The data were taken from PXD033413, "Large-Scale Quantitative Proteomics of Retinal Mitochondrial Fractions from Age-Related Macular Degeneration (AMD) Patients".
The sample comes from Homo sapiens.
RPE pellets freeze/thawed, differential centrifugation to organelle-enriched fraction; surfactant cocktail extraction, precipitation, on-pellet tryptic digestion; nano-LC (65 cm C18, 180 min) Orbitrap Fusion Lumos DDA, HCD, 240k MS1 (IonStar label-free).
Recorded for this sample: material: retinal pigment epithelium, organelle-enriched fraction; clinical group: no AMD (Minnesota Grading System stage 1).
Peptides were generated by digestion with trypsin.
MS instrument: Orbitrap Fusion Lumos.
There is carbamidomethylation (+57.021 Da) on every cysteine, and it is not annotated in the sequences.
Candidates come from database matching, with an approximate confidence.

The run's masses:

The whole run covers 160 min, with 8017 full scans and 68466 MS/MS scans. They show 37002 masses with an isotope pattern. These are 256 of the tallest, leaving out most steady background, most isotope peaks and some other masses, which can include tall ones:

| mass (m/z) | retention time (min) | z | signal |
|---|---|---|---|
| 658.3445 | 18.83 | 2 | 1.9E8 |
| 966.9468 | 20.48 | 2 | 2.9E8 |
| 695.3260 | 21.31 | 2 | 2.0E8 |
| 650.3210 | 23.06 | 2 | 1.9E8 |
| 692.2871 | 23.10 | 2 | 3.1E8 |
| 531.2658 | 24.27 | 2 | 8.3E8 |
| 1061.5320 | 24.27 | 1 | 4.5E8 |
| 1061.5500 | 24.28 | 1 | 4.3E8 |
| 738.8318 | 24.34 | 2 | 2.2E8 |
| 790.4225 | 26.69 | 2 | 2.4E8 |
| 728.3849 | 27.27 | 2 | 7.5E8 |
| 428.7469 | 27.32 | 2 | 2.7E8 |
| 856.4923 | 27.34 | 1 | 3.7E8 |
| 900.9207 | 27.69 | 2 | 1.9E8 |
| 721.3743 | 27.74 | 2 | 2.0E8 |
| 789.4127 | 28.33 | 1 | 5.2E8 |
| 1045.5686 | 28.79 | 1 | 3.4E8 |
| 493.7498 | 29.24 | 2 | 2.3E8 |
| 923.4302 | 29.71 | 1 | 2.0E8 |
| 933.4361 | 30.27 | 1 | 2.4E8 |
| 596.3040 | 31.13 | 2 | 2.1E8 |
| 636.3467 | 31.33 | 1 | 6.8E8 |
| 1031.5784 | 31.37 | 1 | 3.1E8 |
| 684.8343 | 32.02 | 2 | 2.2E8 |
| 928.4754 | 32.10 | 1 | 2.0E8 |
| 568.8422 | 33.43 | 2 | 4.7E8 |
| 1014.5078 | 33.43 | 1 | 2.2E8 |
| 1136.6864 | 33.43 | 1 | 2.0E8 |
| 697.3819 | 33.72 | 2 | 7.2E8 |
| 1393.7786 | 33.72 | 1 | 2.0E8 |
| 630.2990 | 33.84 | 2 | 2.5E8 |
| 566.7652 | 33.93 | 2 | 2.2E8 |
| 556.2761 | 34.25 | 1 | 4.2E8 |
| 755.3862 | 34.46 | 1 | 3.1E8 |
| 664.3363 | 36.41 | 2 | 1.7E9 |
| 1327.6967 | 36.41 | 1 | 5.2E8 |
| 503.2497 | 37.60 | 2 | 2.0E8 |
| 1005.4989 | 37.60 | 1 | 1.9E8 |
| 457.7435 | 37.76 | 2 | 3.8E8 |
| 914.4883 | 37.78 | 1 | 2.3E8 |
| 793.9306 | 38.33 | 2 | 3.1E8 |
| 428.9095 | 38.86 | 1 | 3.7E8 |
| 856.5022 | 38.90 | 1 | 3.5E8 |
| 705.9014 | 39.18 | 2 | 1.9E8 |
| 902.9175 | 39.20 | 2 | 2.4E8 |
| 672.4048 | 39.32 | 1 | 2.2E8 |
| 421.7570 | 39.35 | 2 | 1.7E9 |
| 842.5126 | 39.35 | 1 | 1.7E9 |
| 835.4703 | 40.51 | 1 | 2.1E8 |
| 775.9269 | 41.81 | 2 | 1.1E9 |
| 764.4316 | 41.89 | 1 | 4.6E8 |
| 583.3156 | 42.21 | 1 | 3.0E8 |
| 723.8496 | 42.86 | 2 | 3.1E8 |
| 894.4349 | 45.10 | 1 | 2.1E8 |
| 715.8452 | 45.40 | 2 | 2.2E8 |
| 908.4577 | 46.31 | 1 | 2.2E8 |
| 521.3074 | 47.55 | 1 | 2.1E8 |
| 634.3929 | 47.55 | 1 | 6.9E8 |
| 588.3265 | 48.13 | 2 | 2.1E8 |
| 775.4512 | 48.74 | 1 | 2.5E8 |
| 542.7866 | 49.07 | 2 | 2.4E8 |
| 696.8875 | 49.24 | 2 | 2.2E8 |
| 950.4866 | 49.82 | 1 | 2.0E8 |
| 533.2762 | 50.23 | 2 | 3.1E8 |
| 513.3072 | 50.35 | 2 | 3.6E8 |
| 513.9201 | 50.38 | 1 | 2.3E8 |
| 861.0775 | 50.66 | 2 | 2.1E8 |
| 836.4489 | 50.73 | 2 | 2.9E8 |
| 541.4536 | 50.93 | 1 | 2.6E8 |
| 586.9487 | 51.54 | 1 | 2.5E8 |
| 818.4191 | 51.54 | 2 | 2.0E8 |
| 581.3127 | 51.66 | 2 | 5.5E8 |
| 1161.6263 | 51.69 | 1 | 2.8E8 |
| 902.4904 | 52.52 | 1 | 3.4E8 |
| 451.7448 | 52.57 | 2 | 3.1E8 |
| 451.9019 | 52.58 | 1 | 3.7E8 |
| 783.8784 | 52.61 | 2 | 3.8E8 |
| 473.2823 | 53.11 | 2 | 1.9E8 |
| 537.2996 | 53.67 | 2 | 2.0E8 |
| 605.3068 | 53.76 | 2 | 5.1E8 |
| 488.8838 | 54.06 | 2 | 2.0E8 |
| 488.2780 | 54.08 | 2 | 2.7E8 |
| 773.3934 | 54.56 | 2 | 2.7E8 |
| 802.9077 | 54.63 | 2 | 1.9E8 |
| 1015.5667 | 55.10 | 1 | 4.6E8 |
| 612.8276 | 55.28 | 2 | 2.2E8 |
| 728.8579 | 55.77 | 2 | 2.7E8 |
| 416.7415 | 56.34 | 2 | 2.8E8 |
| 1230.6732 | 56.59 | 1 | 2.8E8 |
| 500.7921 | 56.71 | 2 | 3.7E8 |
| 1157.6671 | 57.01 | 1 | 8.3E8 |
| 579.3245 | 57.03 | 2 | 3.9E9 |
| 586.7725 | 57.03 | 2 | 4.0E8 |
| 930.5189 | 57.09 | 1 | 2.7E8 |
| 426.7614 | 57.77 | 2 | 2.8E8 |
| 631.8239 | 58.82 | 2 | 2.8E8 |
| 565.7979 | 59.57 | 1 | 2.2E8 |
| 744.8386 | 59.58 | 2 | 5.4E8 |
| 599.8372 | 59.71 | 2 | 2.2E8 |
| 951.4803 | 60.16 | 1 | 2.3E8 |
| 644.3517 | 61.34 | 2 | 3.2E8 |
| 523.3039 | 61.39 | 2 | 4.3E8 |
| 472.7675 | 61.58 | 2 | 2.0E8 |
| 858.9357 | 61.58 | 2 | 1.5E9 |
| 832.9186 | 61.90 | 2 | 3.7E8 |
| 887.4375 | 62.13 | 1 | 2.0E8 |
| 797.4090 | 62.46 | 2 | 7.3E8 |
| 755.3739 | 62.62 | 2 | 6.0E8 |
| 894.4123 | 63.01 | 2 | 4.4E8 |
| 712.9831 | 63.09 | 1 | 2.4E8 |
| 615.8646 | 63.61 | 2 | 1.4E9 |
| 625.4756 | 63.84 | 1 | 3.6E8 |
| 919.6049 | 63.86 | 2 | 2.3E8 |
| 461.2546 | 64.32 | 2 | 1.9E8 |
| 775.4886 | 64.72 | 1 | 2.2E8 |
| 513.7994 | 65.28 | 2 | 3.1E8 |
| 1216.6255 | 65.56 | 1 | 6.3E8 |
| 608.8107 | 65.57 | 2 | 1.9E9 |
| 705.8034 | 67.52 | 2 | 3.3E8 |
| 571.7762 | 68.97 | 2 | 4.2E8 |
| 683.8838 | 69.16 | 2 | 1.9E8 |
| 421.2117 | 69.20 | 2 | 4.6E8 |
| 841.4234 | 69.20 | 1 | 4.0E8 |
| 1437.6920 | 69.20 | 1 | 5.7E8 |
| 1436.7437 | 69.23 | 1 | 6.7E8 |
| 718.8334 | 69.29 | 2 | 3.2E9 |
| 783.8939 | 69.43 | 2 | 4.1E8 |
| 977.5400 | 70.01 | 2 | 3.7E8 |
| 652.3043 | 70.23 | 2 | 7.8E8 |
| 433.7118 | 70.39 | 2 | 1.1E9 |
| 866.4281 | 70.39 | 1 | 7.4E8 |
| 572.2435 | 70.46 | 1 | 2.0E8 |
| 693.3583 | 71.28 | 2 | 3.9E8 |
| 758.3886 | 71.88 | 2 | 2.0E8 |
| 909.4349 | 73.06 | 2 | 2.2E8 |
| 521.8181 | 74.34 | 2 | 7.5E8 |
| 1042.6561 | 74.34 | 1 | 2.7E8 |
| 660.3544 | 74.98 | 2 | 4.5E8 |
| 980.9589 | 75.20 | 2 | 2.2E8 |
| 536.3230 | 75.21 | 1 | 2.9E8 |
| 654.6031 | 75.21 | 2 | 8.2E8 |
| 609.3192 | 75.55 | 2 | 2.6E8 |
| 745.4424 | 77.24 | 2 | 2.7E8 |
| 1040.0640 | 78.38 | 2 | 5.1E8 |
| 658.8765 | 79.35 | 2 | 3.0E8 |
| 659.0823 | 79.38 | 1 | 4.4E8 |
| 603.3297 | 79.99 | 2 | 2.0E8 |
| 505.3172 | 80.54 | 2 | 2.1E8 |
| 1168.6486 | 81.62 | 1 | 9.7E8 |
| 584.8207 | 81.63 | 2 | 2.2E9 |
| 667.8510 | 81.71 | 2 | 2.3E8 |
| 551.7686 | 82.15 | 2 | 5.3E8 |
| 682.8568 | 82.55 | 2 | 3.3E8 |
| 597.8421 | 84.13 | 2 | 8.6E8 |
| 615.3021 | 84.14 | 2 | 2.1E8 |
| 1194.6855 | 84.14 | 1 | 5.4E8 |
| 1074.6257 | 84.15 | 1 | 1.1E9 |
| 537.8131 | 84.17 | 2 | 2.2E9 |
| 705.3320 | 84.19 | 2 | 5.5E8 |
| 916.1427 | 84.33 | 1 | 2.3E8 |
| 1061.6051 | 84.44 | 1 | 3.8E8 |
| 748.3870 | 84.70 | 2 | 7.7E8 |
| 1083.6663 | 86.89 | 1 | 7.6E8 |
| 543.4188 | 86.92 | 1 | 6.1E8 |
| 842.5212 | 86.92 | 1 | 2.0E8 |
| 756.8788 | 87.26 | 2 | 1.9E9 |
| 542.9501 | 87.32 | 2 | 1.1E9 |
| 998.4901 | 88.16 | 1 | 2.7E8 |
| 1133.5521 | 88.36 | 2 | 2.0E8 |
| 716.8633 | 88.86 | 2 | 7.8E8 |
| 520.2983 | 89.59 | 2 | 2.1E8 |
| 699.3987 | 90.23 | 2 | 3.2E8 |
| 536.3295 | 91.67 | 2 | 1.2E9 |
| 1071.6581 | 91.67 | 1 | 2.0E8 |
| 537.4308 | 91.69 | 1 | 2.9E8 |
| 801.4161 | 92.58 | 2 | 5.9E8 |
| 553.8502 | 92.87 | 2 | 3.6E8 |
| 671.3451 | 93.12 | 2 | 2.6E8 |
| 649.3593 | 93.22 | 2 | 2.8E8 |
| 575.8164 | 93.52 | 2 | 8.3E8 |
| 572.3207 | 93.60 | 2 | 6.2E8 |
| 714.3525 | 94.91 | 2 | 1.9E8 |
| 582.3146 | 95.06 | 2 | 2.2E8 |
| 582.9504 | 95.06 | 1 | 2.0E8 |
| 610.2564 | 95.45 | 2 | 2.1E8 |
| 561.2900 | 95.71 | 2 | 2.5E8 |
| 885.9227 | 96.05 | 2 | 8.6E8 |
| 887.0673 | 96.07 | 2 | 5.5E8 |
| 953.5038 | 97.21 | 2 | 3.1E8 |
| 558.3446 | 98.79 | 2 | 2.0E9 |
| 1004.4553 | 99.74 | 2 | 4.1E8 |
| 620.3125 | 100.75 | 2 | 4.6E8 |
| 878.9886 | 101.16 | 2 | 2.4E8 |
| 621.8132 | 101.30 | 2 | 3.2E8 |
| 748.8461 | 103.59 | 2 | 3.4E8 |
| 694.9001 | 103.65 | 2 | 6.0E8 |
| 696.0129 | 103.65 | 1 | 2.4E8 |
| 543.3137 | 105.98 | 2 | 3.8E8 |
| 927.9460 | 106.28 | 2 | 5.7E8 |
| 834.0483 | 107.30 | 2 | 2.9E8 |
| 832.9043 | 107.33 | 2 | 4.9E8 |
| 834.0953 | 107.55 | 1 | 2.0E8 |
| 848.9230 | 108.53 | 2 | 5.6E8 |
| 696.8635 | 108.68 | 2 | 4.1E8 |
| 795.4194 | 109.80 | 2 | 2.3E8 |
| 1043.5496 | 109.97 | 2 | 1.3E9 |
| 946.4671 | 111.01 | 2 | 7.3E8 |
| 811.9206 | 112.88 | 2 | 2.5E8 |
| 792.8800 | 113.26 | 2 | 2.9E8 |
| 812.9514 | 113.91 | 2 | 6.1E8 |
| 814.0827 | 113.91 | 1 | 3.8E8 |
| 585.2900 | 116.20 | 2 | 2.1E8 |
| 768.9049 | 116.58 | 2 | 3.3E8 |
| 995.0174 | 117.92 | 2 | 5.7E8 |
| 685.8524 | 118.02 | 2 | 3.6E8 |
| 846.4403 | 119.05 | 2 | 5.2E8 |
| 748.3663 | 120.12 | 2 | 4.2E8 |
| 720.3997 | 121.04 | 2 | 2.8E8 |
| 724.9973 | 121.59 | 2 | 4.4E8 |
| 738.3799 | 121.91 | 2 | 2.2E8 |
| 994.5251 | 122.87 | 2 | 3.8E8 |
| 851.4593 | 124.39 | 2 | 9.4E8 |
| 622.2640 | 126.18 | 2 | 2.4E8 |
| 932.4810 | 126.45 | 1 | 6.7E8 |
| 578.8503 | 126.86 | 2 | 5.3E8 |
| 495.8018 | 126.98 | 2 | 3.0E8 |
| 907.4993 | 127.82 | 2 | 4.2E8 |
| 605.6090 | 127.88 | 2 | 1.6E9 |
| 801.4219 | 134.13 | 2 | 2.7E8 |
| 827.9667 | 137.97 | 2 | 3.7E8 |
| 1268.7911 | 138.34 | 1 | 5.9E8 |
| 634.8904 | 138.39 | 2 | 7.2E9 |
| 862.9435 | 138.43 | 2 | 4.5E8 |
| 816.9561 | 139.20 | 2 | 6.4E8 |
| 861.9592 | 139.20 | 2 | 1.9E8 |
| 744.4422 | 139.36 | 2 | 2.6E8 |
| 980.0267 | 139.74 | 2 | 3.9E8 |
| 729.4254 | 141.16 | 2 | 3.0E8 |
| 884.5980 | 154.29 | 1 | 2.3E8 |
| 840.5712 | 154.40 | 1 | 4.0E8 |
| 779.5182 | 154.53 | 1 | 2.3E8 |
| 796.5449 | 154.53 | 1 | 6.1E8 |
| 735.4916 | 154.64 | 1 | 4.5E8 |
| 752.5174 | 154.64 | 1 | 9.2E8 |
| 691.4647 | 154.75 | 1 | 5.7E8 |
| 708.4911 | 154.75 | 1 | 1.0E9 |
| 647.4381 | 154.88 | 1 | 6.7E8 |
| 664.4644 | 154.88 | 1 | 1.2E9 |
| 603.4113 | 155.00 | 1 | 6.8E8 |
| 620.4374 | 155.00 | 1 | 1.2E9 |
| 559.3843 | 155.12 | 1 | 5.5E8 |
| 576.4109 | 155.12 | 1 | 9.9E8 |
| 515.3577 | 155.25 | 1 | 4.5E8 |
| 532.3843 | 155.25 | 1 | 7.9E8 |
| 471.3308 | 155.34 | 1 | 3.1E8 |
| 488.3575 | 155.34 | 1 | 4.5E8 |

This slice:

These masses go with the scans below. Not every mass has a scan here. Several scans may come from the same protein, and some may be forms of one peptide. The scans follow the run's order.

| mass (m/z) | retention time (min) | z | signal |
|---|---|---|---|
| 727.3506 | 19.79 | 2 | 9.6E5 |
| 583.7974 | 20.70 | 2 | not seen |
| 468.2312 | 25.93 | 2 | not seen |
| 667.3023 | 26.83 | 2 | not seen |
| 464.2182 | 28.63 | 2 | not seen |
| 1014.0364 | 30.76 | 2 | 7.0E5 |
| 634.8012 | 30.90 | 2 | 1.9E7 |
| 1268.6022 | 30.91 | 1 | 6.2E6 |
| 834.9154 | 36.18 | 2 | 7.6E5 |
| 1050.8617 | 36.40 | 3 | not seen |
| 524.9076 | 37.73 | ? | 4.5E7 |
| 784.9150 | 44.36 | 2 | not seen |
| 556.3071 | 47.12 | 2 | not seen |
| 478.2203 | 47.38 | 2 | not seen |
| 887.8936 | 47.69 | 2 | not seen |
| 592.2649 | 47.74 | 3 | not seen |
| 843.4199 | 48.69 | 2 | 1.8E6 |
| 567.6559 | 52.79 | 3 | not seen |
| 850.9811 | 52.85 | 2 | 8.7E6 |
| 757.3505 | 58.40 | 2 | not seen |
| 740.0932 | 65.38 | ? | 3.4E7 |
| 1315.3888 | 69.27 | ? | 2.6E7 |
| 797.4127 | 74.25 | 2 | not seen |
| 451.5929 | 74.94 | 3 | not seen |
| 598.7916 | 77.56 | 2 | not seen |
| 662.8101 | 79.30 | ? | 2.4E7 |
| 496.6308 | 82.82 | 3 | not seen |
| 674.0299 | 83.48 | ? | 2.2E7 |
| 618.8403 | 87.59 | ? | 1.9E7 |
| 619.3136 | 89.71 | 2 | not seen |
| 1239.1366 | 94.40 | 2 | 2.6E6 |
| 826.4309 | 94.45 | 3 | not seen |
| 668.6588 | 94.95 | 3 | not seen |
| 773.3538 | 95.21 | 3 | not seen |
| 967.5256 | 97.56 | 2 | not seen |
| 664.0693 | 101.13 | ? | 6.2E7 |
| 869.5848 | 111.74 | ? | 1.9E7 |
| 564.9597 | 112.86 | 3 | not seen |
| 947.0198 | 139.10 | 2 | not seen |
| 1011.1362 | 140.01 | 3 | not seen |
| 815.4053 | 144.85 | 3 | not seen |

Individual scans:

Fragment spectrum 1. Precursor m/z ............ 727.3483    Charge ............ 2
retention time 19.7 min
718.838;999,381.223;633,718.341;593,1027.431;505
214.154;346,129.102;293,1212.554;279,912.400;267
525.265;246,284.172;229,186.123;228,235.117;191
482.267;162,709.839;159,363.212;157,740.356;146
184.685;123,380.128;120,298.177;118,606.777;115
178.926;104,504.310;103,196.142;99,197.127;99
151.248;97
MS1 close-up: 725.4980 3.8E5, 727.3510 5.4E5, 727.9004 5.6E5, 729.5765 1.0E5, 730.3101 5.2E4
Candidate sequences: {"QLGKN[Deamidated]GDEETPHK": 0.85}
What each peak is: y2 (284.172) | y3 (381.223) | y4 (482.267) | y6 (740.356) | y8 (912.400) | y9 (1027.431) | y11 (1212.554) | y11^2+ (606.777) | y1-18 (129.102) | y3-18 (363.212) | b5-17 (525.265) | a2 (214.154) | parent-18^2+ (718.341) | parent-17^2+ (718.838) | internal GK (186.123) | internal PH (235.117)

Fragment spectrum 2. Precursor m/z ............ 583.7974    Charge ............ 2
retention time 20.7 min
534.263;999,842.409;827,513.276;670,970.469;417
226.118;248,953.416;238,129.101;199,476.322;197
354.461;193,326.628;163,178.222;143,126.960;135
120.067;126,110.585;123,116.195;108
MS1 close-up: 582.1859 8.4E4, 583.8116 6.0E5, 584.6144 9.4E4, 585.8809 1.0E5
Candidate sequences: {"VPQGGSQPGPSR": 0.90}
What each peak is: y5 (513.276) | y9 (842.409) | y10 (970.469) | y11^2+ (534.263) | internal PQ (226.118)

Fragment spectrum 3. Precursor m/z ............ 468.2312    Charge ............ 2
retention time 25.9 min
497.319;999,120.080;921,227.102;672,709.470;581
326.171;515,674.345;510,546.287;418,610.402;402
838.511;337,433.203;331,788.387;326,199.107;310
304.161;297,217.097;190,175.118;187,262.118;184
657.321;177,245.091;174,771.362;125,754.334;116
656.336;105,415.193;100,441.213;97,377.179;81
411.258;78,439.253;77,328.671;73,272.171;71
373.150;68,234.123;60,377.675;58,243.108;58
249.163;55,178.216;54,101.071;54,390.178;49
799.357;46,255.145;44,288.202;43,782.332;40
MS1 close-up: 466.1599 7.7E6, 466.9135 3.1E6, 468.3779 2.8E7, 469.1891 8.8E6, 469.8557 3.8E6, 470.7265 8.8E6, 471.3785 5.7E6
Candidate sequences: {"FNQLEER": 0.99}
What each peak is: y1 (175.118) | y2 (304.161) | y3 (433.203) | y4 (546.287) | y5 (674.345) | y6 (788.387) | b2 (262.118) | b3 (390.178) | y3-18 (415.193) | y5-18 (656.336) | y5-17 (657.321) | y5-18^2+ (328.671) | y6-17 (771.362) | b2-17 (245.091) | b3-17 (373.150) | a2 (234.123) | internal NQ (243.108) | Q immonium (101.071) | F immonium (120.080)

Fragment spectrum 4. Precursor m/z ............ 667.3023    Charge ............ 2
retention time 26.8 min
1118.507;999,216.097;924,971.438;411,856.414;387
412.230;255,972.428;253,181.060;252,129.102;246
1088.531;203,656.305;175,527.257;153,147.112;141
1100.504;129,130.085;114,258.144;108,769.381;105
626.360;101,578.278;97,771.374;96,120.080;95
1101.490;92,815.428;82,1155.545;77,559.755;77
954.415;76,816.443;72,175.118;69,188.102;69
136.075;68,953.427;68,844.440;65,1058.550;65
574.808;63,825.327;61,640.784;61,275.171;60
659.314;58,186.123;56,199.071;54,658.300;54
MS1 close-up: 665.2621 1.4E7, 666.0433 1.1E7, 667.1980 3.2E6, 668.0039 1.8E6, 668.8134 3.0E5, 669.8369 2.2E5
Candidate sequences: {"SQFDSLEDHQK": 0.99}
What each peak is: y1 (147.112) | y2 (275.171) | y3 (412.230) | y4 (527.257) | y5 (656.305) | y6 (769.381) | y7 (856.414) | y8 (971.438) | y9 (1118.507) | y9^2+ (559.755) | b2 (216.097) | y1-18 (129.102) | y1-17 (130.085) | y2-17 (258.144) | y8-18 (953.427) | y8-17 (954.415) | y9-18 (1100.504) | y9-17 (1101.490) | b2-17 (199.071) | a2 (188.102) | parent-18^2+ (658.300) | F immonium (120.080)

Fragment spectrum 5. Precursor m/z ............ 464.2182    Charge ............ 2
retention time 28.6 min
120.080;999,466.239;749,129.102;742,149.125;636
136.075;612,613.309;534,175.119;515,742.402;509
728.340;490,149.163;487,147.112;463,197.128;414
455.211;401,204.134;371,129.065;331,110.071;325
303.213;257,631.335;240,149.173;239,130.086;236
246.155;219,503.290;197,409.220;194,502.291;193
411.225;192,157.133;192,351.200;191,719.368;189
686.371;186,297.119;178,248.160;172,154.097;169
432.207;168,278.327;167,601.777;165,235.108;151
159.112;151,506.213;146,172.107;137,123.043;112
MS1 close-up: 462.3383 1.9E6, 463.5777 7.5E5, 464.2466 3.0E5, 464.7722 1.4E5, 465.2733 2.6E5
Candidate sequences: {"QADFGYAR": 0.99}
What each peak is: y1 (175.119) | y2 (246.155) | y3 (409.220) | y4 (466.239) | y5 (613.309) | y6 (728.340) | b3-18 (297.119) | a2 (172.107) | parent-18^2+ (455.211) | F immonium (120.080) | Y immonium (136.075)

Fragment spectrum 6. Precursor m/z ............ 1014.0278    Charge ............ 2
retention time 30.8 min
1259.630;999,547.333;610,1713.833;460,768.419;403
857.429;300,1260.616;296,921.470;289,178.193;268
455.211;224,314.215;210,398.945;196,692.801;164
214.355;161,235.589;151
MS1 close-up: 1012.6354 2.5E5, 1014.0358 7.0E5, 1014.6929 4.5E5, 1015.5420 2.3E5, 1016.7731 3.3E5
Candidate sequences: {"GKKPIEDPANDTVDFPKR": 0.60}
What each peak is: y4 (547.333) | y11 (1259.630) | y15 (1713.833) | y15^2+ (857.429) | y16^2+ (921.470) | b3 (314.215) | b7 (768.419) | internal PIED (455.211)

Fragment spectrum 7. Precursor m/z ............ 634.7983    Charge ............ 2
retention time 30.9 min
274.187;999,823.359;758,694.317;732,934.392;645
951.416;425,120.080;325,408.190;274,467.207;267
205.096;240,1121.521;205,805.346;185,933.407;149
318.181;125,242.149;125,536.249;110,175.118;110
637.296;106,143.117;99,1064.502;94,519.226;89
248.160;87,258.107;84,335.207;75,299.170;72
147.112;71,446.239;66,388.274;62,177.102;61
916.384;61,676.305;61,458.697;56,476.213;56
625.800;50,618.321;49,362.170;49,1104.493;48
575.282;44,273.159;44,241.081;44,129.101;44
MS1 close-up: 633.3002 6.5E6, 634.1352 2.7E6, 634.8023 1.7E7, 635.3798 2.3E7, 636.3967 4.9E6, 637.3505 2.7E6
Candidate sequences: {"FGIQEGTQCTK": 0.99}
What each peak is: y1 (147.112) | y2 (248.160) | y3 (408.190) | y4 (536.249) | y5 (637.296) | y6 (694.317) | y7 (823.359) | y8 (951.416) | y8^2+ (476.213) | y9 (1064.502) | y10 (1121.521) | b2 (205.096) | b3 (318.181) | b4 (446.239) | b5 (575.282) | y1-18 (129.101) | y4-17 (519.226) | y6-18 (676.305) | y7-18 (805.346) | y8-18 (933.407) | y8-17 (934.392) | y8-18^2+ (467.207) | a2 (177.102) | parent-18^2+ (625.800) | internal IQ (242.149) | internal QE (258.107) | internal GIQ (299.170) | F immonium (120.080)

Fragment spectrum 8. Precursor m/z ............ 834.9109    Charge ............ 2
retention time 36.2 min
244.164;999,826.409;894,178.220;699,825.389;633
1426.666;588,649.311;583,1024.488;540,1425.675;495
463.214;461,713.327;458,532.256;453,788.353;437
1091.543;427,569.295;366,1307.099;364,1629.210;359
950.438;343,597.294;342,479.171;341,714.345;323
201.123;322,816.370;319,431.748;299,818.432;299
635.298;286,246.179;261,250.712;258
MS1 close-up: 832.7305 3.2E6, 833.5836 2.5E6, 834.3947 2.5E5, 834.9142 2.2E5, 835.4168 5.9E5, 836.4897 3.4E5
Candidate sequences: {"ERLEEMHVLCQPK": 0.99}
What each peak is: y2 (244.164) | y4 (532.256) | b6 (788.353) | b7^2+ (463.214) | b8 (1024.488) | b9^2+ (569.295) | b10^2+ (649.311) | b11 (1425.675) | b11^2+ (713.327) | parent-17^2+ (826.409)

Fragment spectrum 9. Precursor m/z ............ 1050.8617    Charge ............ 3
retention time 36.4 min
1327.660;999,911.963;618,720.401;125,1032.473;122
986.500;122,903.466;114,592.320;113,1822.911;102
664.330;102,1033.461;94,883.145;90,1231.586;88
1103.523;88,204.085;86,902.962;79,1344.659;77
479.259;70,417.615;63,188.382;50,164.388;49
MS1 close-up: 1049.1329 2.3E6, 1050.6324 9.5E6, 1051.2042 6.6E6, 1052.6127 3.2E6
Candidate sequences: no reliable match

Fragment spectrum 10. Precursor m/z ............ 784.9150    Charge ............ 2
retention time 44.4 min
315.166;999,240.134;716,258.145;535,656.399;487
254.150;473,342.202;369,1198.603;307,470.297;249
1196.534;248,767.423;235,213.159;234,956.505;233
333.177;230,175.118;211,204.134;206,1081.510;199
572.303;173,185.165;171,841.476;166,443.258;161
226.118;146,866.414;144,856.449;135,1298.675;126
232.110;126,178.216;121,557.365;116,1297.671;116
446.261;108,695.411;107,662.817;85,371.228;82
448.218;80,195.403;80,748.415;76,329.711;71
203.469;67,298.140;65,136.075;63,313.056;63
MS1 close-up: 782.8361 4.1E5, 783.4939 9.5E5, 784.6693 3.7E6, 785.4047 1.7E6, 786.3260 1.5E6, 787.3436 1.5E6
Candidate sequences: {"ATVVNQDGQPLIEGK": 0.99}
What each peak is: y2 (204.134) | y3 (333.177) | y4 (446.261) | y6 (656.399) | y8 (841.476) | y9 (956.505) | y11 (1198.603) | y12 (1297.671) | b4 (371.228) | y3-18 (315.166) | y7-17 (767.423) | b3-18 (254.150) | internal QP (226.118) | y12 iso1 (1298.675)

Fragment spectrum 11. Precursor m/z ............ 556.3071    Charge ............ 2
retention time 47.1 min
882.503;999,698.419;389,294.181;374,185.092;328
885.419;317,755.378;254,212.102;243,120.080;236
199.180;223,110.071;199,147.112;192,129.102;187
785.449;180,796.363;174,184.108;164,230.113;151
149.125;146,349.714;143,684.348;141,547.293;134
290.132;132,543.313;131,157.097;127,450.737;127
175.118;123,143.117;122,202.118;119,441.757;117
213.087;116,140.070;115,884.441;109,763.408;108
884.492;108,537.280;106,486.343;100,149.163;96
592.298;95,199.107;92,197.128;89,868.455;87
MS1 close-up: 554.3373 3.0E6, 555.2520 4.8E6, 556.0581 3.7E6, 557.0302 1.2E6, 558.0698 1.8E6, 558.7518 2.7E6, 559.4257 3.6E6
Candidate sequences: {"QTPSPDVVLR": 0.99}
What each peak is: y1 (175.118) | y4 (486.343) | y6 (698.419) | y6^2+ (349.714) | y7 (785.449) | y8 (882.503) | y8^2+ (441.757) | b2 (230.113) | b2-18 (212.102) | b2-17 (213.087) | a2 (202.118)

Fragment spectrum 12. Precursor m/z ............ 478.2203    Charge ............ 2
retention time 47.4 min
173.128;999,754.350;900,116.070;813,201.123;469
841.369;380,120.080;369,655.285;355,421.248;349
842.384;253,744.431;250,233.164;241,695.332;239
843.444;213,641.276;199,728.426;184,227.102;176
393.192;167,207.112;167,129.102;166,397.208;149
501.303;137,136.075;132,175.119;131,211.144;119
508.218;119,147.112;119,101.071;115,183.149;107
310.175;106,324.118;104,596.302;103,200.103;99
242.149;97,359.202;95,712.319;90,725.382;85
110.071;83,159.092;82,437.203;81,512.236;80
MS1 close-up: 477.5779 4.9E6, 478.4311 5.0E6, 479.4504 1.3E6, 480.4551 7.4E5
Candidate sequences: {"EDPLGEAQP": 0.99}
What each peak is: y1 (116.070) | b5 (512.236) | b6 (641.276) | b7 (712.319) | y2-17 (227.102) | y6-18 (596.302) | b3-18 (324.118) | b4-18 (437.203) | Q immonium (101.071)

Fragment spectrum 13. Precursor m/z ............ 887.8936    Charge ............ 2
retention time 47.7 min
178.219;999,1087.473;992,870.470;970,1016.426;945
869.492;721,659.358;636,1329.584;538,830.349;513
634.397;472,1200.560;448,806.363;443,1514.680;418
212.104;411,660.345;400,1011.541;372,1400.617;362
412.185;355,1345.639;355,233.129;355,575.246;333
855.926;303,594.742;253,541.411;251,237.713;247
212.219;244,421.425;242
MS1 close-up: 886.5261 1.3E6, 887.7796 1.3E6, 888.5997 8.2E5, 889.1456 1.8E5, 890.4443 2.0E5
Candidate sequences: {"YPNAELAWCQEEHK": 0.99}
What each peak is: y6 (830.349) | y7 (1016.426) | y8 (1087.473) | y9 (1200.560) | y10 (1329.584) | y11 (1400.617) | y12 (1514.680) | y13^2+ (806.363) | b5 (575.246) | a2 (233.129) | internal PN (212.104) | internal PNAE (412.185)

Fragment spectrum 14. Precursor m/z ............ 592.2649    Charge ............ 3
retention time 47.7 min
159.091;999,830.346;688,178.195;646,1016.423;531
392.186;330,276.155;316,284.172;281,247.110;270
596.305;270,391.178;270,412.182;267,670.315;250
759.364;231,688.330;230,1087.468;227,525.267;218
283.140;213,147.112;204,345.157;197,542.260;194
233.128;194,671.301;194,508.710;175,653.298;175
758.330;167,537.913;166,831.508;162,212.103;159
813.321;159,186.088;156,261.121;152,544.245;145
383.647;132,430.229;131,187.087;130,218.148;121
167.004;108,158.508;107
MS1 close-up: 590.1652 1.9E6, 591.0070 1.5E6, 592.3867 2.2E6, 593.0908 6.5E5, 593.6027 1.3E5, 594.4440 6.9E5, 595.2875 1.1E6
The same neutral mass as scan 13, at another charge and at about the same time. Recurring here: that scan's y6, y7 and y8.
Candidate sequences: {"YPNAELAWCQEEHK": 0.99}
What each peak is: y1 (147.112) | y2 (284.172) | y4 (542.260) | y5 (670.315) | y6 (830.346) | y7 (1016.423) | y7^2+ (508.710) | y8 (1087.468) | y8^2+ (544.245) | y13^3+ (537.913) | b2 (261.121) | b6 (688.330) | b7 (759.364) | y5-17 (653.298) | y6-17 (813.321) | b6-17 (671.301) | a2 (233.128) | internal NA (186.088) | internal PN (212.103) | internal PNA (283.140) | internal PNAE (412.182) | internal PNAEL (525.267) | internal PNAELA (596.305) | W immonium (159.091)

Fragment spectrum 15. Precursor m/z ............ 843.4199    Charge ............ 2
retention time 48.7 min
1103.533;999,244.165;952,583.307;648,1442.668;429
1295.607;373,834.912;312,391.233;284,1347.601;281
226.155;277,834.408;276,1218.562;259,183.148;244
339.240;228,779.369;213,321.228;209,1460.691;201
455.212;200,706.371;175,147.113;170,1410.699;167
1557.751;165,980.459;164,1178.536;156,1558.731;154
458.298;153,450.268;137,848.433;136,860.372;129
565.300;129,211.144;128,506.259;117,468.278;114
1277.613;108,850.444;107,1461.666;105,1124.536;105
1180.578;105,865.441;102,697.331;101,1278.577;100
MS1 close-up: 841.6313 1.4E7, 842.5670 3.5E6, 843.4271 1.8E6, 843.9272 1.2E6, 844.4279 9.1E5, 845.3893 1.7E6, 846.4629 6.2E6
Candidate sequences: {"KPIEDPANDTVDFPK": 0.99}
What each peak is: y1 (147.113) | y2 (244.165) | y3 (391.233) | y4 (506.259) | y6 (706.371) | y10 (1103.533) | y11 (1218.562) | y12 (1347.601) | y13 (1460.691) | y14 (1557.751) | y14^2+ (779.369) | b2 (226.155) | b3 (339.240) | b4 (468.278) | b5 (583.307) | b8 (865.441) | b9 (980.459) | b11 (1180.578) | b12 (1295.607) | b13 (1442.668) | b3-18 (321.228) | b4-18 (450.268) | b5-18 (565.300) | b12-18 (1277.613) | b12-17 (1278.577) | parent-18^2+ (834.408) | parent-17^2+ (834.912) | internal PI-28 (183.148) | internal PI (211.144) | internal PIED (455.212)

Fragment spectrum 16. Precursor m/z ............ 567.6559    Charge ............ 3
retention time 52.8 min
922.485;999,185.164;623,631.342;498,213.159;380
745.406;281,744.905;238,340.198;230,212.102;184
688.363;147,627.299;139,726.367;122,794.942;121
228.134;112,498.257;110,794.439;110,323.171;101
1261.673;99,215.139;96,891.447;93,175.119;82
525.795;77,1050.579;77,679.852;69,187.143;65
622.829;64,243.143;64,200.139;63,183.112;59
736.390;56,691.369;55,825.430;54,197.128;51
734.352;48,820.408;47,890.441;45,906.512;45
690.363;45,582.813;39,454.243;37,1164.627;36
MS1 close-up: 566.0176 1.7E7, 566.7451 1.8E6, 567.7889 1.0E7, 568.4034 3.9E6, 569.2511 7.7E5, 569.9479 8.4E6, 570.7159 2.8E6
Candidate sequences: {"IVLNPNKPVVEWHR": 0.99}
What each peak is: y1 (175.119) | y3 (498.257) | y4 (627.299) | y5 (726.367) | y6 (825.430) | y7 (922.485) | y8 (1050.579) | y8^2+ (525.795) | y9 (1164.627) | y9^2+ (582.813) | y10 (1261.673) | y10^2+ (631.342) | y11^2+ (688.363) | y12^2+ (744.905) | y13^2+ (794.439) | b2 (213.159) | y10-17^2+ (622.829) | y11-17^2+ (679.852) | y12-17^2+ (736.390) | a2 (185.164) | internal PV (197.128) | internal LN-28 (200.139) | internal NP (212.102) | internal LN (228.134) | internal NK (243.143) | internal PNK (340.198) | internal NPNK (454.243) | y12^2+ iso1 (745.406) | y13^2+ iso1 (794.942)

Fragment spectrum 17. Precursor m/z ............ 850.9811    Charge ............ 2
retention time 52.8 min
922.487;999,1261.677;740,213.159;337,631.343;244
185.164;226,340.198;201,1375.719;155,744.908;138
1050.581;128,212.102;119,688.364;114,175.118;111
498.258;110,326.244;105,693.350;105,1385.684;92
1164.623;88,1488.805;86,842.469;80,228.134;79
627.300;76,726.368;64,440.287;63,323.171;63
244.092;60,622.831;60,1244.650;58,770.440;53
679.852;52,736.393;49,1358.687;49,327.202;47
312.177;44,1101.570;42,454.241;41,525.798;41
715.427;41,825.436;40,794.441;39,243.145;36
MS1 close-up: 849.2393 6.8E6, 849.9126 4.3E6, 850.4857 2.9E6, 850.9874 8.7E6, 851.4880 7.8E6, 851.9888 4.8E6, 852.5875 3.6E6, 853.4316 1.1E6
The same neutral mass as scan 16, in a different charge state and at about the same time. Shared peaks include that scan's y8, y8^2+, y9, y10, y10^2+, y11^2+, y12^2+ and y13^2+.
Candidate sequences: {"IVLNPNKPVVEWHR": 0.99}
What each peak is: y1 (175.118) | y2 (312.177) | y3 (498.258) | y4 (627.300) | y5 (726.368) | y6 (825.436) | y7 (922.487) | y8 (1050.581) | y8^2+ (525.798) | y9 (1164.623) | y10 (1261.677) | y10^2+ (631.343) | y11 (1375.719) | y11^2+ (688.364) | y12 (1488.805) | y12^2+ (744.908) | y13^2+ (794.441) | b2 (213.159) | b3 (326.244) | b4 (440.287) | y10-17 (1244.650) | y10-17^2+ (622.831) | y11-17 (1358.687) | y11-17^2+ (679.852) | y12-17^2+ (736.393) | a2 (185.164) | parent-17^2+ (842.469) | internal NP (212.102) | internal LN (228.134) | internal NK (243.145) | internal VLN (327.202) | internal PNK (340.198) | internal NPNK (454.241)

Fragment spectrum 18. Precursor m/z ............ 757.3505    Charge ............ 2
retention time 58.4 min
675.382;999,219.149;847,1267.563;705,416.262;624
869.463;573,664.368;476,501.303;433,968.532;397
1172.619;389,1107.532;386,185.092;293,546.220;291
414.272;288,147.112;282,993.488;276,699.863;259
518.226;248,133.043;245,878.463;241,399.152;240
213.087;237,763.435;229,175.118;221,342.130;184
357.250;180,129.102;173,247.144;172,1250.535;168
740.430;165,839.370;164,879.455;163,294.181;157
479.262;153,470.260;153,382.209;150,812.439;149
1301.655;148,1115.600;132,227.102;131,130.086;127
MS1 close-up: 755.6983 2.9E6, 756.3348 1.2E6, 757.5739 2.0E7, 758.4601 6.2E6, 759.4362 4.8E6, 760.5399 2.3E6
Candidate sequences: {"FVCNDDVYSGPLK": 0.99}
What each peak is: y1 (147.112) | y3 (357.250) | y4 (414.272) | y5 (501.303) | y6 (664.368) | y7 (763.435) | y8 (878.463) | y9 (993.488) | y10 (1107.532) | y11 (1267.563) | b2 (247.144) | y1-18 (129.102) | y1-17 (130.086) | y11-17 (1250.535) | a2 (219.149) | C(cam) immonium (133.043)
Likely interfering peptide: DPEGFVGHPVNAFK, charge 2, m/z 757.37; its peaks: b2 (213.087) | y2 (294.181) | b3 (342.130) | b4 (399.152) | y4 (479.262) | b5 (546.220) | y6 (675.382) | y7 (812.439) | b8 (839.370) | y8 (869.463) | y9 (968.532) | y10 (1115.600) | y11 (1172.619)

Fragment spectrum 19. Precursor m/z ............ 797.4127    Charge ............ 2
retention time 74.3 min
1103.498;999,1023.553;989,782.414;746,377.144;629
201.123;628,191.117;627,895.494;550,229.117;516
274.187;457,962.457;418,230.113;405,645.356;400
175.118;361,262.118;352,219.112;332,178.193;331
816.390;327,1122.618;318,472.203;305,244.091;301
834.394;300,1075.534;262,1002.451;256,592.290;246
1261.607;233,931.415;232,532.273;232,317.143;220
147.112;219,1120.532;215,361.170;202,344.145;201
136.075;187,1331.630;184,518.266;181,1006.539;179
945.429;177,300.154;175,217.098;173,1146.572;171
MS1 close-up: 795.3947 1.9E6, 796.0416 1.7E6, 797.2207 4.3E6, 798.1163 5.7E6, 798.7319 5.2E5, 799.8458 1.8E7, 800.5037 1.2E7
Candidate sequences: {"DLDQVQLHLEEVR": 0.99}
What each peak is: y1 (175.118) | y2 (274.187) | y4 (532.273) | y5 (645.356) | y6 (782.414) | y7 (895.494) | y8 (1023.553) | y9 (1122.618) | b2 (229.117) | b3 (344.145) | b4 (472.203) | y8-17 (1006.539) | a2 (201.123) | internal DQ (244.091)
Likely interfering peptide: AFLDALQNQAEASSK, charge 2, m/z 796.90; its peaks: y1 (147.112) | b2 (219.112) | y6 (592.290) | y8 (834.394) | y9 (962.457) | y10 (1075.534) | y11 (1146.572)

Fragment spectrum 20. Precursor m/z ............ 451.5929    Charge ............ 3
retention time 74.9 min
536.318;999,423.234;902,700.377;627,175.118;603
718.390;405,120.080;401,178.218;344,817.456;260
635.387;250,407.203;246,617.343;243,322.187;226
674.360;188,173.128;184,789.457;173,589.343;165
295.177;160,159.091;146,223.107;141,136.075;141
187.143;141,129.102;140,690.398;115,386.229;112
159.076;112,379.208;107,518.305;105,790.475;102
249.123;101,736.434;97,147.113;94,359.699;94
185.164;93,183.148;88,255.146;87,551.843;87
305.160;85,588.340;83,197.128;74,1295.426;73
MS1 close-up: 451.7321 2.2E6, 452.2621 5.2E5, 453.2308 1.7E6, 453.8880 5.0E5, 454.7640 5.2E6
Candidate sequences: {"SYRPLTVLTFR": 0.99}
What each peak is: y1 (175.118) | y2 (322.187) | y3 (423.234) | y4 (536.318) | y5 (635.387) | y6 (736.434) | y9^2+ (551.843) | b3 (407.203) | b5 (617.343) | b6 (718.390) | b6^2+ (359.699) | b7 (817.456) | y2-17 (305.160) | y4-18 (518.305) | b6-18 (700.377) | a2 (223.107) | a3 (379.208) | a5 (589.343) | a7 (789.457) | internal TF (249.123) | F immonium (120.080) | Y immonium (136.075)

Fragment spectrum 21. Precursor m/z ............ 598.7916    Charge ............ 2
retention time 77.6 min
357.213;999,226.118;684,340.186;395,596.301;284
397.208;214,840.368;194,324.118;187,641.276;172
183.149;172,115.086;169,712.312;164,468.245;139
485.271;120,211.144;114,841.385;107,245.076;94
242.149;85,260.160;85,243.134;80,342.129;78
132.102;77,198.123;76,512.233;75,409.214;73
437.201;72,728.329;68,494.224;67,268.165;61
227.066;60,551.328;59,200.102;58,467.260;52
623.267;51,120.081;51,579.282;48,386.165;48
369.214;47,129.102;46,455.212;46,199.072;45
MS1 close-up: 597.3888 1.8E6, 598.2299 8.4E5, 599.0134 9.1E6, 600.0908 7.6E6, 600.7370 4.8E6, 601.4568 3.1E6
Relative to scan 12, this peptide measures about 241.14 Da heavier. The peaks in common include that scan's b5, b6 and b7. Shifted by that mass: scan 12's y1 to 357.213 (y3 here).
Candidate sequences: {"EDPLGEAQPQI": 0.99}
What each peak is: y1 (132.102) | y2 (260.160) | y3 (357.213) | y4 (485.271) | b2 (245.076) | b3 (342.129) | b4 (455.212) | b5 (512.233) | b6 (641.276) | b7 (712.312) | b8 (840.368) | y2-18 (242.149) | y2-17 (243.134) | y3-17 (340.186) | y4-18 (467.260) | y4-17 (468.245) | b2-18 (227.066) | b3-18 (324.118) | b4-18 (437.201) | b5-18 (494.224) | b6-18 (623.267) | internal PL-28 (183.149) | internal QP-28 (198.123) | internal AQ (200.102) | internal PL (211.144) | internal QP (226.118) | internal PLG (268.165) | internal GEAQ (386.165) | internal PLGE (397.208) | internal PLGEAQ (596.301)

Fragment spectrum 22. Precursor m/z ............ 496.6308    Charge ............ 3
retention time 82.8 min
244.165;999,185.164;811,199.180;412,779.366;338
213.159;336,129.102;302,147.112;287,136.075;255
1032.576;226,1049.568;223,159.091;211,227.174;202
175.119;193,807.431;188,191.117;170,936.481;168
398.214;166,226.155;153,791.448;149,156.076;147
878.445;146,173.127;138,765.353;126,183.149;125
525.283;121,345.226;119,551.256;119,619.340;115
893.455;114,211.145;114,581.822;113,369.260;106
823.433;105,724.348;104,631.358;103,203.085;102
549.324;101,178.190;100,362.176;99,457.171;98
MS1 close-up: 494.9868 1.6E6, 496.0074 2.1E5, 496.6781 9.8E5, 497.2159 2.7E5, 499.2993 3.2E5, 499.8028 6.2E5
Candidate sequences: {"LVLILEHDTPIPK": 0.99}
What each peak is: y1 (147.112) | y2 (244.165) | y7 (807.431) | y8 (936.481) | y9 (1049.568) | y9^2+ (525.283) | y10^2+ (581.822) | b2 (213.159) | y1-18 (129.102) | y2-18 (226.155) | a2 (185.164)

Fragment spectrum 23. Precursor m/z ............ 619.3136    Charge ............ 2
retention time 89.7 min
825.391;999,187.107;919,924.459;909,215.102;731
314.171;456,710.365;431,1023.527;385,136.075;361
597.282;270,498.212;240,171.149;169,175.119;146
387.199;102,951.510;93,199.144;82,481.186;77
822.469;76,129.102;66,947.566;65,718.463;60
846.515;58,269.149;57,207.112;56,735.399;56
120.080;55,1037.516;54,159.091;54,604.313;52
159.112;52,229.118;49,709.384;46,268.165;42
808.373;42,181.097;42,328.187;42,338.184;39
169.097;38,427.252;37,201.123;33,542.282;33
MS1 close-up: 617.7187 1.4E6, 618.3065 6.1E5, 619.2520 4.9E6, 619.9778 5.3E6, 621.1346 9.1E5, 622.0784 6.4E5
Candidate sequences: {"DVVVDLVCYR": 0.99}
What each peak is: y1 (175.119) | y2 (338.184) | y3 (498.212) | y4 (597.282) | y5 (710.365) | y6 (825.391) | y7 (924.459) | y8 (1023.527) | b2 (215.102) | b3 (314.171) | y3-17 (481.186) | a2 (187.107) | internal VV-28 (171.149) | internal VV (199.144) | internal DL-28 (201.123) | internal DL (229.118) | internal VDL (328.187) | internal VVDL (427.252) | Y immonium (136.075)

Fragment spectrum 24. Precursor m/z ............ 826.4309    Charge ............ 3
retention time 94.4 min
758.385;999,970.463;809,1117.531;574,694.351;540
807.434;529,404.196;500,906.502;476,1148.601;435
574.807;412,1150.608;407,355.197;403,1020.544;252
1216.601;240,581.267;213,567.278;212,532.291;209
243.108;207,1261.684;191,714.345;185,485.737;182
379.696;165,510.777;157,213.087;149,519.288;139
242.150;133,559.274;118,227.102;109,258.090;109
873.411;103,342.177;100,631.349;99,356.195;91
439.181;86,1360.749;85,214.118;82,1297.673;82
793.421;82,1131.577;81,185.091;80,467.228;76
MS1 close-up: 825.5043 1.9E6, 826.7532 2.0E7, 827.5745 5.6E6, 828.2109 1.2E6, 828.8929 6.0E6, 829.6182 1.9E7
Candidate sequences: {"IDTHNIIVNQLVFPDPEKPCK": 0.99}
What each peak is: y3 (404.196) | y4 (532.291) | y6 (758.385) | y6^2+ (379.696) | y7 (873.411) | y8 (970.463) | y8^2+ (485.737) | y9 (1117.531) | y9^2+ (559.274) | y10 (1216.601) | b4 (467.228) | b5 (581.267) | b6 (694.351) | b7 (807.434) | b8 (906.502) | b9 (1020.544) | b9^2+ (510.777) | b10 (1148.601) | b10^2+ (574.807) | b11 (1261.684) | b11^2+ (631.349) | b12 (1360.749) | b10-17 (1131.577) | internal PD-28 (185.091) | internal PD (213.087) | internal VN (214.118) | internal PE (227.102) | internal QL (242.150) | internal NQ (243.108) | internal PC (258.090) | internal VNQ (342.177) | internal PEK (355.197) | internal PDPE (439.181) | internal PDPEK (567.278)

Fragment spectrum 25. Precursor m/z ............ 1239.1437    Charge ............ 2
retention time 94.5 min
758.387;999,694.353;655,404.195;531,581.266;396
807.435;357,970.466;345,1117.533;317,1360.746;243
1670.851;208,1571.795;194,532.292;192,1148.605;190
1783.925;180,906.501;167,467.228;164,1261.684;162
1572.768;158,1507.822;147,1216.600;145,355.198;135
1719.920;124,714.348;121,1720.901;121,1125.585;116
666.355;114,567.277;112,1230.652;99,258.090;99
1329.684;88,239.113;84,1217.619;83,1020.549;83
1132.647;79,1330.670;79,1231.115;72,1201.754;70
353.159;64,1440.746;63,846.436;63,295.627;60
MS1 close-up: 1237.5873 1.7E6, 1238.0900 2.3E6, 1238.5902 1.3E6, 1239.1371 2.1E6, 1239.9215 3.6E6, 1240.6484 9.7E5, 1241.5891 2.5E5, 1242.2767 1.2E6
Same neutral mass as scan 24, at another charge and at about the same time. Recurring here: scan 24's b11, b12, y3, y4, y6, y8, y9 and y10.
Candidate sequences: {"IDTHNIIVNQLVFPDPEKPCK": 0.99}
What each peak is: y3 (404.195) | y4 (532.292) | y6 (758.387) | y8 (970.466) | y9 (1117.533) | y10 (1216.600) | y11 (1329.684) | y13 (1571.795) | y14 (1670.851) | y15 (1783.925) | b4 (467.228) | b5 (581.266) | b6 (694.353) | b7 (807.435) | b8 (906.501) | b9 (1020.549) | b10 (1148.605) | b11 (1261.684) | b12 (1360.746) | b13 (1507.822) | b15 (1719.920) | a6 (666.355) | internal TH (239.113) | internal PC (258.090) | internal THN (353.159) | internal PEK (355.198) | internal PDPEK (567.277)

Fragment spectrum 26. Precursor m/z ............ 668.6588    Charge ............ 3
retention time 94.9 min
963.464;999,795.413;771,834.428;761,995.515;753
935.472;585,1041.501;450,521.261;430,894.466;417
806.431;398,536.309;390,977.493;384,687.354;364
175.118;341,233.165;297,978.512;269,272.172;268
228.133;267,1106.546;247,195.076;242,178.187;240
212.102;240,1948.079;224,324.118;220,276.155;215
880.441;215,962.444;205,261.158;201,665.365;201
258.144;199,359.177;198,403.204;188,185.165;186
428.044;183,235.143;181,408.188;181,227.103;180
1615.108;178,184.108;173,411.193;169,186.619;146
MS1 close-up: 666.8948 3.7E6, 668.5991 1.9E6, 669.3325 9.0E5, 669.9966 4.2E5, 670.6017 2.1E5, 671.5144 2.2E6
Candidate sequences: {"YVRPGGGFEPNFM[Oxidation]LFEK": 0.90}
What each peak is: y2 (276.155) | y4 (536.309) | y8 (1041.501) | y8^2+ (521.261) | b7 (687.354) | b8 (834.428) | b9 (963.464) | y2-18 (258.144) | y9-64 (1106.546) | a2 (235.143) | a8 (806.431) | a9 (935.472) | internal PGG (212.102)

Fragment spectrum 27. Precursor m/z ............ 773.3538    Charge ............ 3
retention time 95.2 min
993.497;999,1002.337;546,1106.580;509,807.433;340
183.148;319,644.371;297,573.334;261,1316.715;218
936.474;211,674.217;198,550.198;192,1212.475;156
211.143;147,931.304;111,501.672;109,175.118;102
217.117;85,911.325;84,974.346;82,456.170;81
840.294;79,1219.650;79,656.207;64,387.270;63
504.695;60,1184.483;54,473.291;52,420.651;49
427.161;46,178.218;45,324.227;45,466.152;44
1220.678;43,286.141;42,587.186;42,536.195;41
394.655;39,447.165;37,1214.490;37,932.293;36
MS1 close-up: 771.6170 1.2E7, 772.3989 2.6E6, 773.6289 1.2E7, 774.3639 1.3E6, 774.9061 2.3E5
Candidate sequences: {"SDHSCSPCAPIIGEYAGEVLR": 0.99}
What each peak is: y1 (175.118) | y3 (387.270) | y5 (573.334) | y6 (644.371) | y7 (807.433) | y8 (936.474) | y9 (993.497) | y10 (1106.580) | y12 (1316.715) | b5 (587.186) | b6 (674.217) | b8 (931.304) | b8^2+ (466.152) | b9 (1002.337) | b9^2+ (501.672) | b10^2+ (550.198) | b11 (1212.475) | b6-18 (656.207) | a9 (974.346) | a11 (1184.483) | internal PI-28 (183.148) | internal PI (211.143) | internal GEV (286.141) | internal PII (324.227)

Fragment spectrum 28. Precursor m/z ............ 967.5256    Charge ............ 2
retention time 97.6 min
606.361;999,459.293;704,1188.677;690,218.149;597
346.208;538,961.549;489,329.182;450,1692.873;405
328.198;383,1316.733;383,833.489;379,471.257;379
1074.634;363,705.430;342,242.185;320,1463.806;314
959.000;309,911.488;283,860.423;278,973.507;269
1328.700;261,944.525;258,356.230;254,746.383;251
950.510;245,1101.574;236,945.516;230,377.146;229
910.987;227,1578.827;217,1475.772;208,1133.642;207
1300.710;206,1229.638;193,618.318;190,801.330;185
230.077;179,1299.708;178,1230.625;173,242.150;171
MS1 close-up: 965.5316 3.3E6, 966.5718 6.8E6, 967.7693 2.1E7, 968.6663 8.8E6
Candidate sequences: {"IKNDFQNLQQVFLQAK": 0.99}
What each peak is: y2 (218.149) | y3 (346.208) | y4 (459.293) | y5 (606.361) | y6 (705.430) | y7 (833.489) | y8 (961.549) | y9 (1074.634) | y10 (1188.677) | y11 (1316.733) | y12 (1463.806) | y13 (1578.827) | y14 (1692.873) | y15^2+ (910.987) | b2 (242.185) | b3 (356.230) | b4 (471.257) | b5 (618.318) | b6 (746.383) | b7 (860.423) | b8 (973.507) | b9 (1101.574) | b10 (1229.638) | b11 (1328.700) | b12 (1475.772) | y3-18 (328.198) | y3-17 (329.182) | y8-17 (944.525) | y11-17 (1299.708) | a8 (945.516) | a11 (1300.710) | internal ND (230.077) | internal LQ (242.150) | internal NDF (377.146) | y15^2+ iso1 (911.488)

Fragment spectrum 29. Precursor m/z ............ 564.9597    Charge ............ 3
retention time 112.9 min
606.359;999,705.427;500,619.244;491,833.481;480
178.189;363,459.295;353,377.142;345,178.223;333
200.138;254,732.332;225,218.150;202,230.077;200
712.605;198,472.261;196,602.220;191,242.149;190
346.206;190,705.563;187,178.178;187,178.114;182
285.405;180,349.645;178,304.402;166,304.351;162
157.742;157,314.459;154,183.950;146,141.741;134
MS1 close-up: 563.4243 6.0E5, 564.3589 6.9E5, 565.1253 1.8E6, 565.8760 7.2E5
Compared with scan 28, the neutral mass is about 241.18 Da lighter. Recurring here: scan 28's y2, y3, y4, y5, y6 and y7. Shifted by that mass: scan 28's b4 to 230.077 (b2 here), b5 to 377.142 (b3 here), b7 to 619.244 (b5 here), b8 to 732.332 (b6 here).
Candidate sequences: {"NDFQNLQQVFLQAK": 0.99}
What each peak is: y2 (218.150) | y3 (346.206) | y4 (459.295) | y5 (606.359) | y6 (705.427) | y7 (833.481) | b2 (230.077) | b3 (377.142) | b5 (619.244) | b6 (732.332) | y2-18 (200.138) | b5-17 (602.220) | internal LQ (242.149)

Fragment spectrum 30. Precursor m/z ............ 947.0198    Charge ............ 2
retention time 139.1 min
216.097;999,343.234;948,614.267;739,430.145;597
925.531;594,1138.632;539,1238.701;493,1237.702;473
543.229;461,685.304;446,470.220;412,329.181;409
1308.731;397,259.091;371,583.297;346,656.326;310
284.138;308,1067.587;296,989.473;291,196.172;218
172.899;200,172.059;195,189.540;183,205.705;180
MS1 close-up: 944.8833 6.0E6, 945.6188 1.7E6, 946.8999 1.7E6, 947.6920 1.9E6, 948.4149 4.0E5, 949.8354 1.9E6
Candidate sequences: {"TNIQQAVAAAPWWLPVK": 0.99}
What each peak is: y3 (343.234) | y7 (925.531) | y9 (1067.587) | y10 (1138.632) | y11 (1237.702) | y12 (1308.731) | b2 (216.097) | b3 (329.181) | b6 (656.326) | internal PW (284.138) | internal PWWL (583.297) | y11 iso1 (1238.701)

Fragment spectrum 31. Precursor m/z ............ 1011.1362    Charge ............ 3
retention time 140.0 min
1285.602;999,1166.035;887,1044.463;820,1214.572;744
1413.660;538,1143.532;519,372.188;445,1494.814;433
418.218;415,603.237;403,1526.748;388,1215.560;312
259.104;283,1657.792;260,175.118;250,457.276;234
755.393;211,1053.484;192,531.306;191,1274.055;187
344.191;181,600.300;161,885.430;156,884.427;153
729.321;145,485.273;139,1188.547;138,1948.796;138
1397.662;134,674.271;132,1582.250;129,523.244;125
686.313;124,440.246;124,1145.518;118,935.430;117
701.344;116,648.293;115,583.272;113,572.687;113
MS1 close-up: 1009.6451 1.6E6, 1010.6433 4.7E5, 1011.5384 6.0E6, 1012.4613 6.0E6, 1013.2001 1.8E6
Candidate sequences: {"ISGNIDTPEGGFDAMLQAAVCESHIGWR": 0.99}
What each peak is: y1 (175.118) | y3 (418.218) | y4 (531.306) | y6 (755.393) | y7 (884.427) | y8 (1044.463) | y9 (1143.532) | y10 (1214.572) | y11 (1285.602) | y12 (1413.660) | y13 (1526.748) | y14 (1657.792) | y21^2+ (1166.035) | y23^2+ (1274.055) | b4 (372.188) | b5 (485.273) | b6 (600.300) | b7 (701.344) | b12 (1188.547) | b6-17 (583.272) | a4 (344.191) | a5 (457.276) | internal SGN (259.104) | internal PEGGFD (603.237) | y7 iso1 (885.430)

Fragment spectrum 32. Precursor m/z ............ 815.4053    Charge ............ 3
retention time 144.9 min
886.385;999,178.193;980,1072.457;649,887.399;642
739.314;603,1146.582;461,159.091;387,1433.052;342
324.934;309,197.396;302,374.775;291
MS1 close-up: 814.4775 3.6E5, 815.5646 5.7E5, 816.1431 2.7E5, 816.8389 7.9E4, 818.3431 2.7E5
Candidate sequences: {"DIPNILDHDLIIWFGDMNFR": 0.60}
What each peak is: y6 (739.314) | y7 (886.385) | y8 (1072.457) | b10 (1146.582) | W immonium (159.091)

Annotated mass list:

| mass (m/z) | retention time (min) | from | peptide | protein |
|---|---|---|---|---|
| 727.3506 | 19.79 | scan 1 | QLGKN[Deamidated]GDEETPHK | TMTC3 |
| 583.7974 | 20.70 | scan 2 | VPQGGSQPGPSR | SZT2 |
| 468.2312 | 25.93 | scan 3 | FNQLEER | COLEC12 |
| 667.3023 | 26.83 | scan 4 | SQFDSLEDHQK | DNAJC25 |
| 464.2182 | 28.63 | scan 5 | QADFGYAR | EOGT |
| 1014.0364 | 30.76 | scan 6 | GKKPIEDPANDTVDFPKR (uncertain) | CTNND1, if the peptide is right |
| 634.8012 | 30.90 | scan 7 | FGIQEGTQCTK | COLEC12 |
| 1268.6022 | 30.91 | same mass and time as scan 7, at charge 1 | FGIQEGTQCTK | COLEC12 |
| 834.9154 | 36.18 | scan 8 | ERLEEMHVLCQPK | EOGT |
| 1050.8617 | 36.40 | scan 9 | unknown | - |
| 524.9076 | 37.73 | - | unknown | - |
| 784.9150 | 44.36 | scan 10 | ATVVNQDGQPLIEGK | VEPH1 |
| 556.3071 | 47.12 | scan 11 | QTPSPDVVLR | LIMCH1 |
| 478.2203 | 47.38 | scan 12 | EDPLGEAQP | INPP5K |
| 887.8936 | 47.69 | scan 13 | YPNAELAWCQEEHK | OGDH |
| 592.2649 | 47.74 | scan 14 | YPNAELAWCQEEHK | OGDH |
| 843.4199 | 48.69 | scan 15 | KPIEDPANDTVDFPK | CTNND1 |
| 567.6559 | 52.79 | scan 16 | IVLNPNKPVVEWHR | ADPGK |
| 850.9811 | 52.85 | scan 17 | IVLNPNKPVVEWHR | ADPGK |
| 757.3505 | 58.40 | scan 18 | FVCNDDVYSGPLK | IGF2R |
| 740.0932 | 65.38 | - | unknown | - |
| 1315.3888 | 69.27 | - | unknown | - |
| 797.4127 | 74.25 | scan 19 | DLDQVQLHLEEVR | VEPH1 |
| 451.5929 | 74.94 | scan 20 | SYRPLTVLTFR | TMTC3 (or a close relative) |
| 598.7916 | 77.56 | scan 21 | EDPLGEAQPQI | INPP5K |
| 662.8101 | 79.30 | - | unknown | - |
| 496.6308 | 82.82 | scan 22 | LVLILEHDTPIPK | SZT2 |
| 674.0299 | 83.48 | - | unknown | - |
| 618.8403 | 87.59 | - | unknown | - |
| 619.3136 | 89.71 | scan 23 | DVVVDLVCYR | OGDH (or a close relative) |
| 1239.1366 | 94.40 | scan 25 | IDTHNIIVNQLVFPDPEKPCK | GET3 |
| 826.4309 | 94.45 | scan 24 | IDTHNIIVNQLVFPDPEKPCK | GET3 |
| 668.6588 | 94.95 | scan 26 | YVRPGGGFEPNFM[Oxidation]LFEK | GPX1 |
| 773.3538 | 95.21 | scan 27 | SDHSCSPCAPIIGEYAGEVLR | TSPAN13 |
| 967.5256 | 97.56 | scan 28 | IKNDFQNLQQVFLQAK | COLEC12 |
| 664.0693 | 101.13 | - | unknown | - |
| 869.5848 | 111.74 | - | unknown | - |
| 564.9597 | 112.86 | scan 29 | NDFQNLQQVFLQAK | COLEC12 |
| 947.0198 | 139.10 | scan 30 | TNIQQAVAAAPWWLPVK | SUMF1 |
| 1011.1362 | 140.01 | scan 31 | ISGNIDTPEGGFDAMLQAAVCESHIGWR | ITGB8 |
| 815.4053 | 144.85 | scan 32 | DIPNILDHDLIIWFGDMNFR (uncertain) | INPP5K, if the peptide is right |

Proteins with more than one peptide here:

- Scans 1 and 20: 2 peptides of Protein O-mannosyl-transferase TMTC3 (TMTC3, Q6ZXV5). These scans cover residues 69-79 and 874-886 of its 915 residues. 1 of the peptides could also come from a close relative.
- Scans 2 and 22: 2 peptides of KICSTOR complex protein SZT2 (SZT2, Q5T011). These scans cover residues 582-594 and 1840-1851 of its 3432 residues.
- Scans 3, 7, 28 and 29: 4 peptides of Collectin-12 (COLEC12, Q5KU26). These scans cover residues 19-29, 237-252 and 329-335 of its 742 residues.
- Scans 5 and 8: 2 peptides of EGF domain-specific O-linked N-acetylglucosamine transferase (EOGT, Q5NDL2). These scans cover residues 118-138 of its 527 residues.
- Scans 10 and 19: 2 peptides of Ventricular zone-expressed PH domain-containing protein homolog 1 (VEPH1, Q14D04). These scans cover residues 671-683 and 708-722 of its 833 residues.
- Scans 12 and 21: 2 peptides of Inositol polyphosphate 5-phosphatase K (INPP5K, Q9BT40). These scans cover residues 438-448 of its 448 residues. Scan 32 may belong here too.
- Scans 13, 14 and 23: 2 peptides of 2-oxoglutarate dehydrogenase complex component E1 (OGDH, Q02218). These scans cover residues 500-509 and 948-961 of its 1023 residues. 1 of the peptides could also come from a close relative.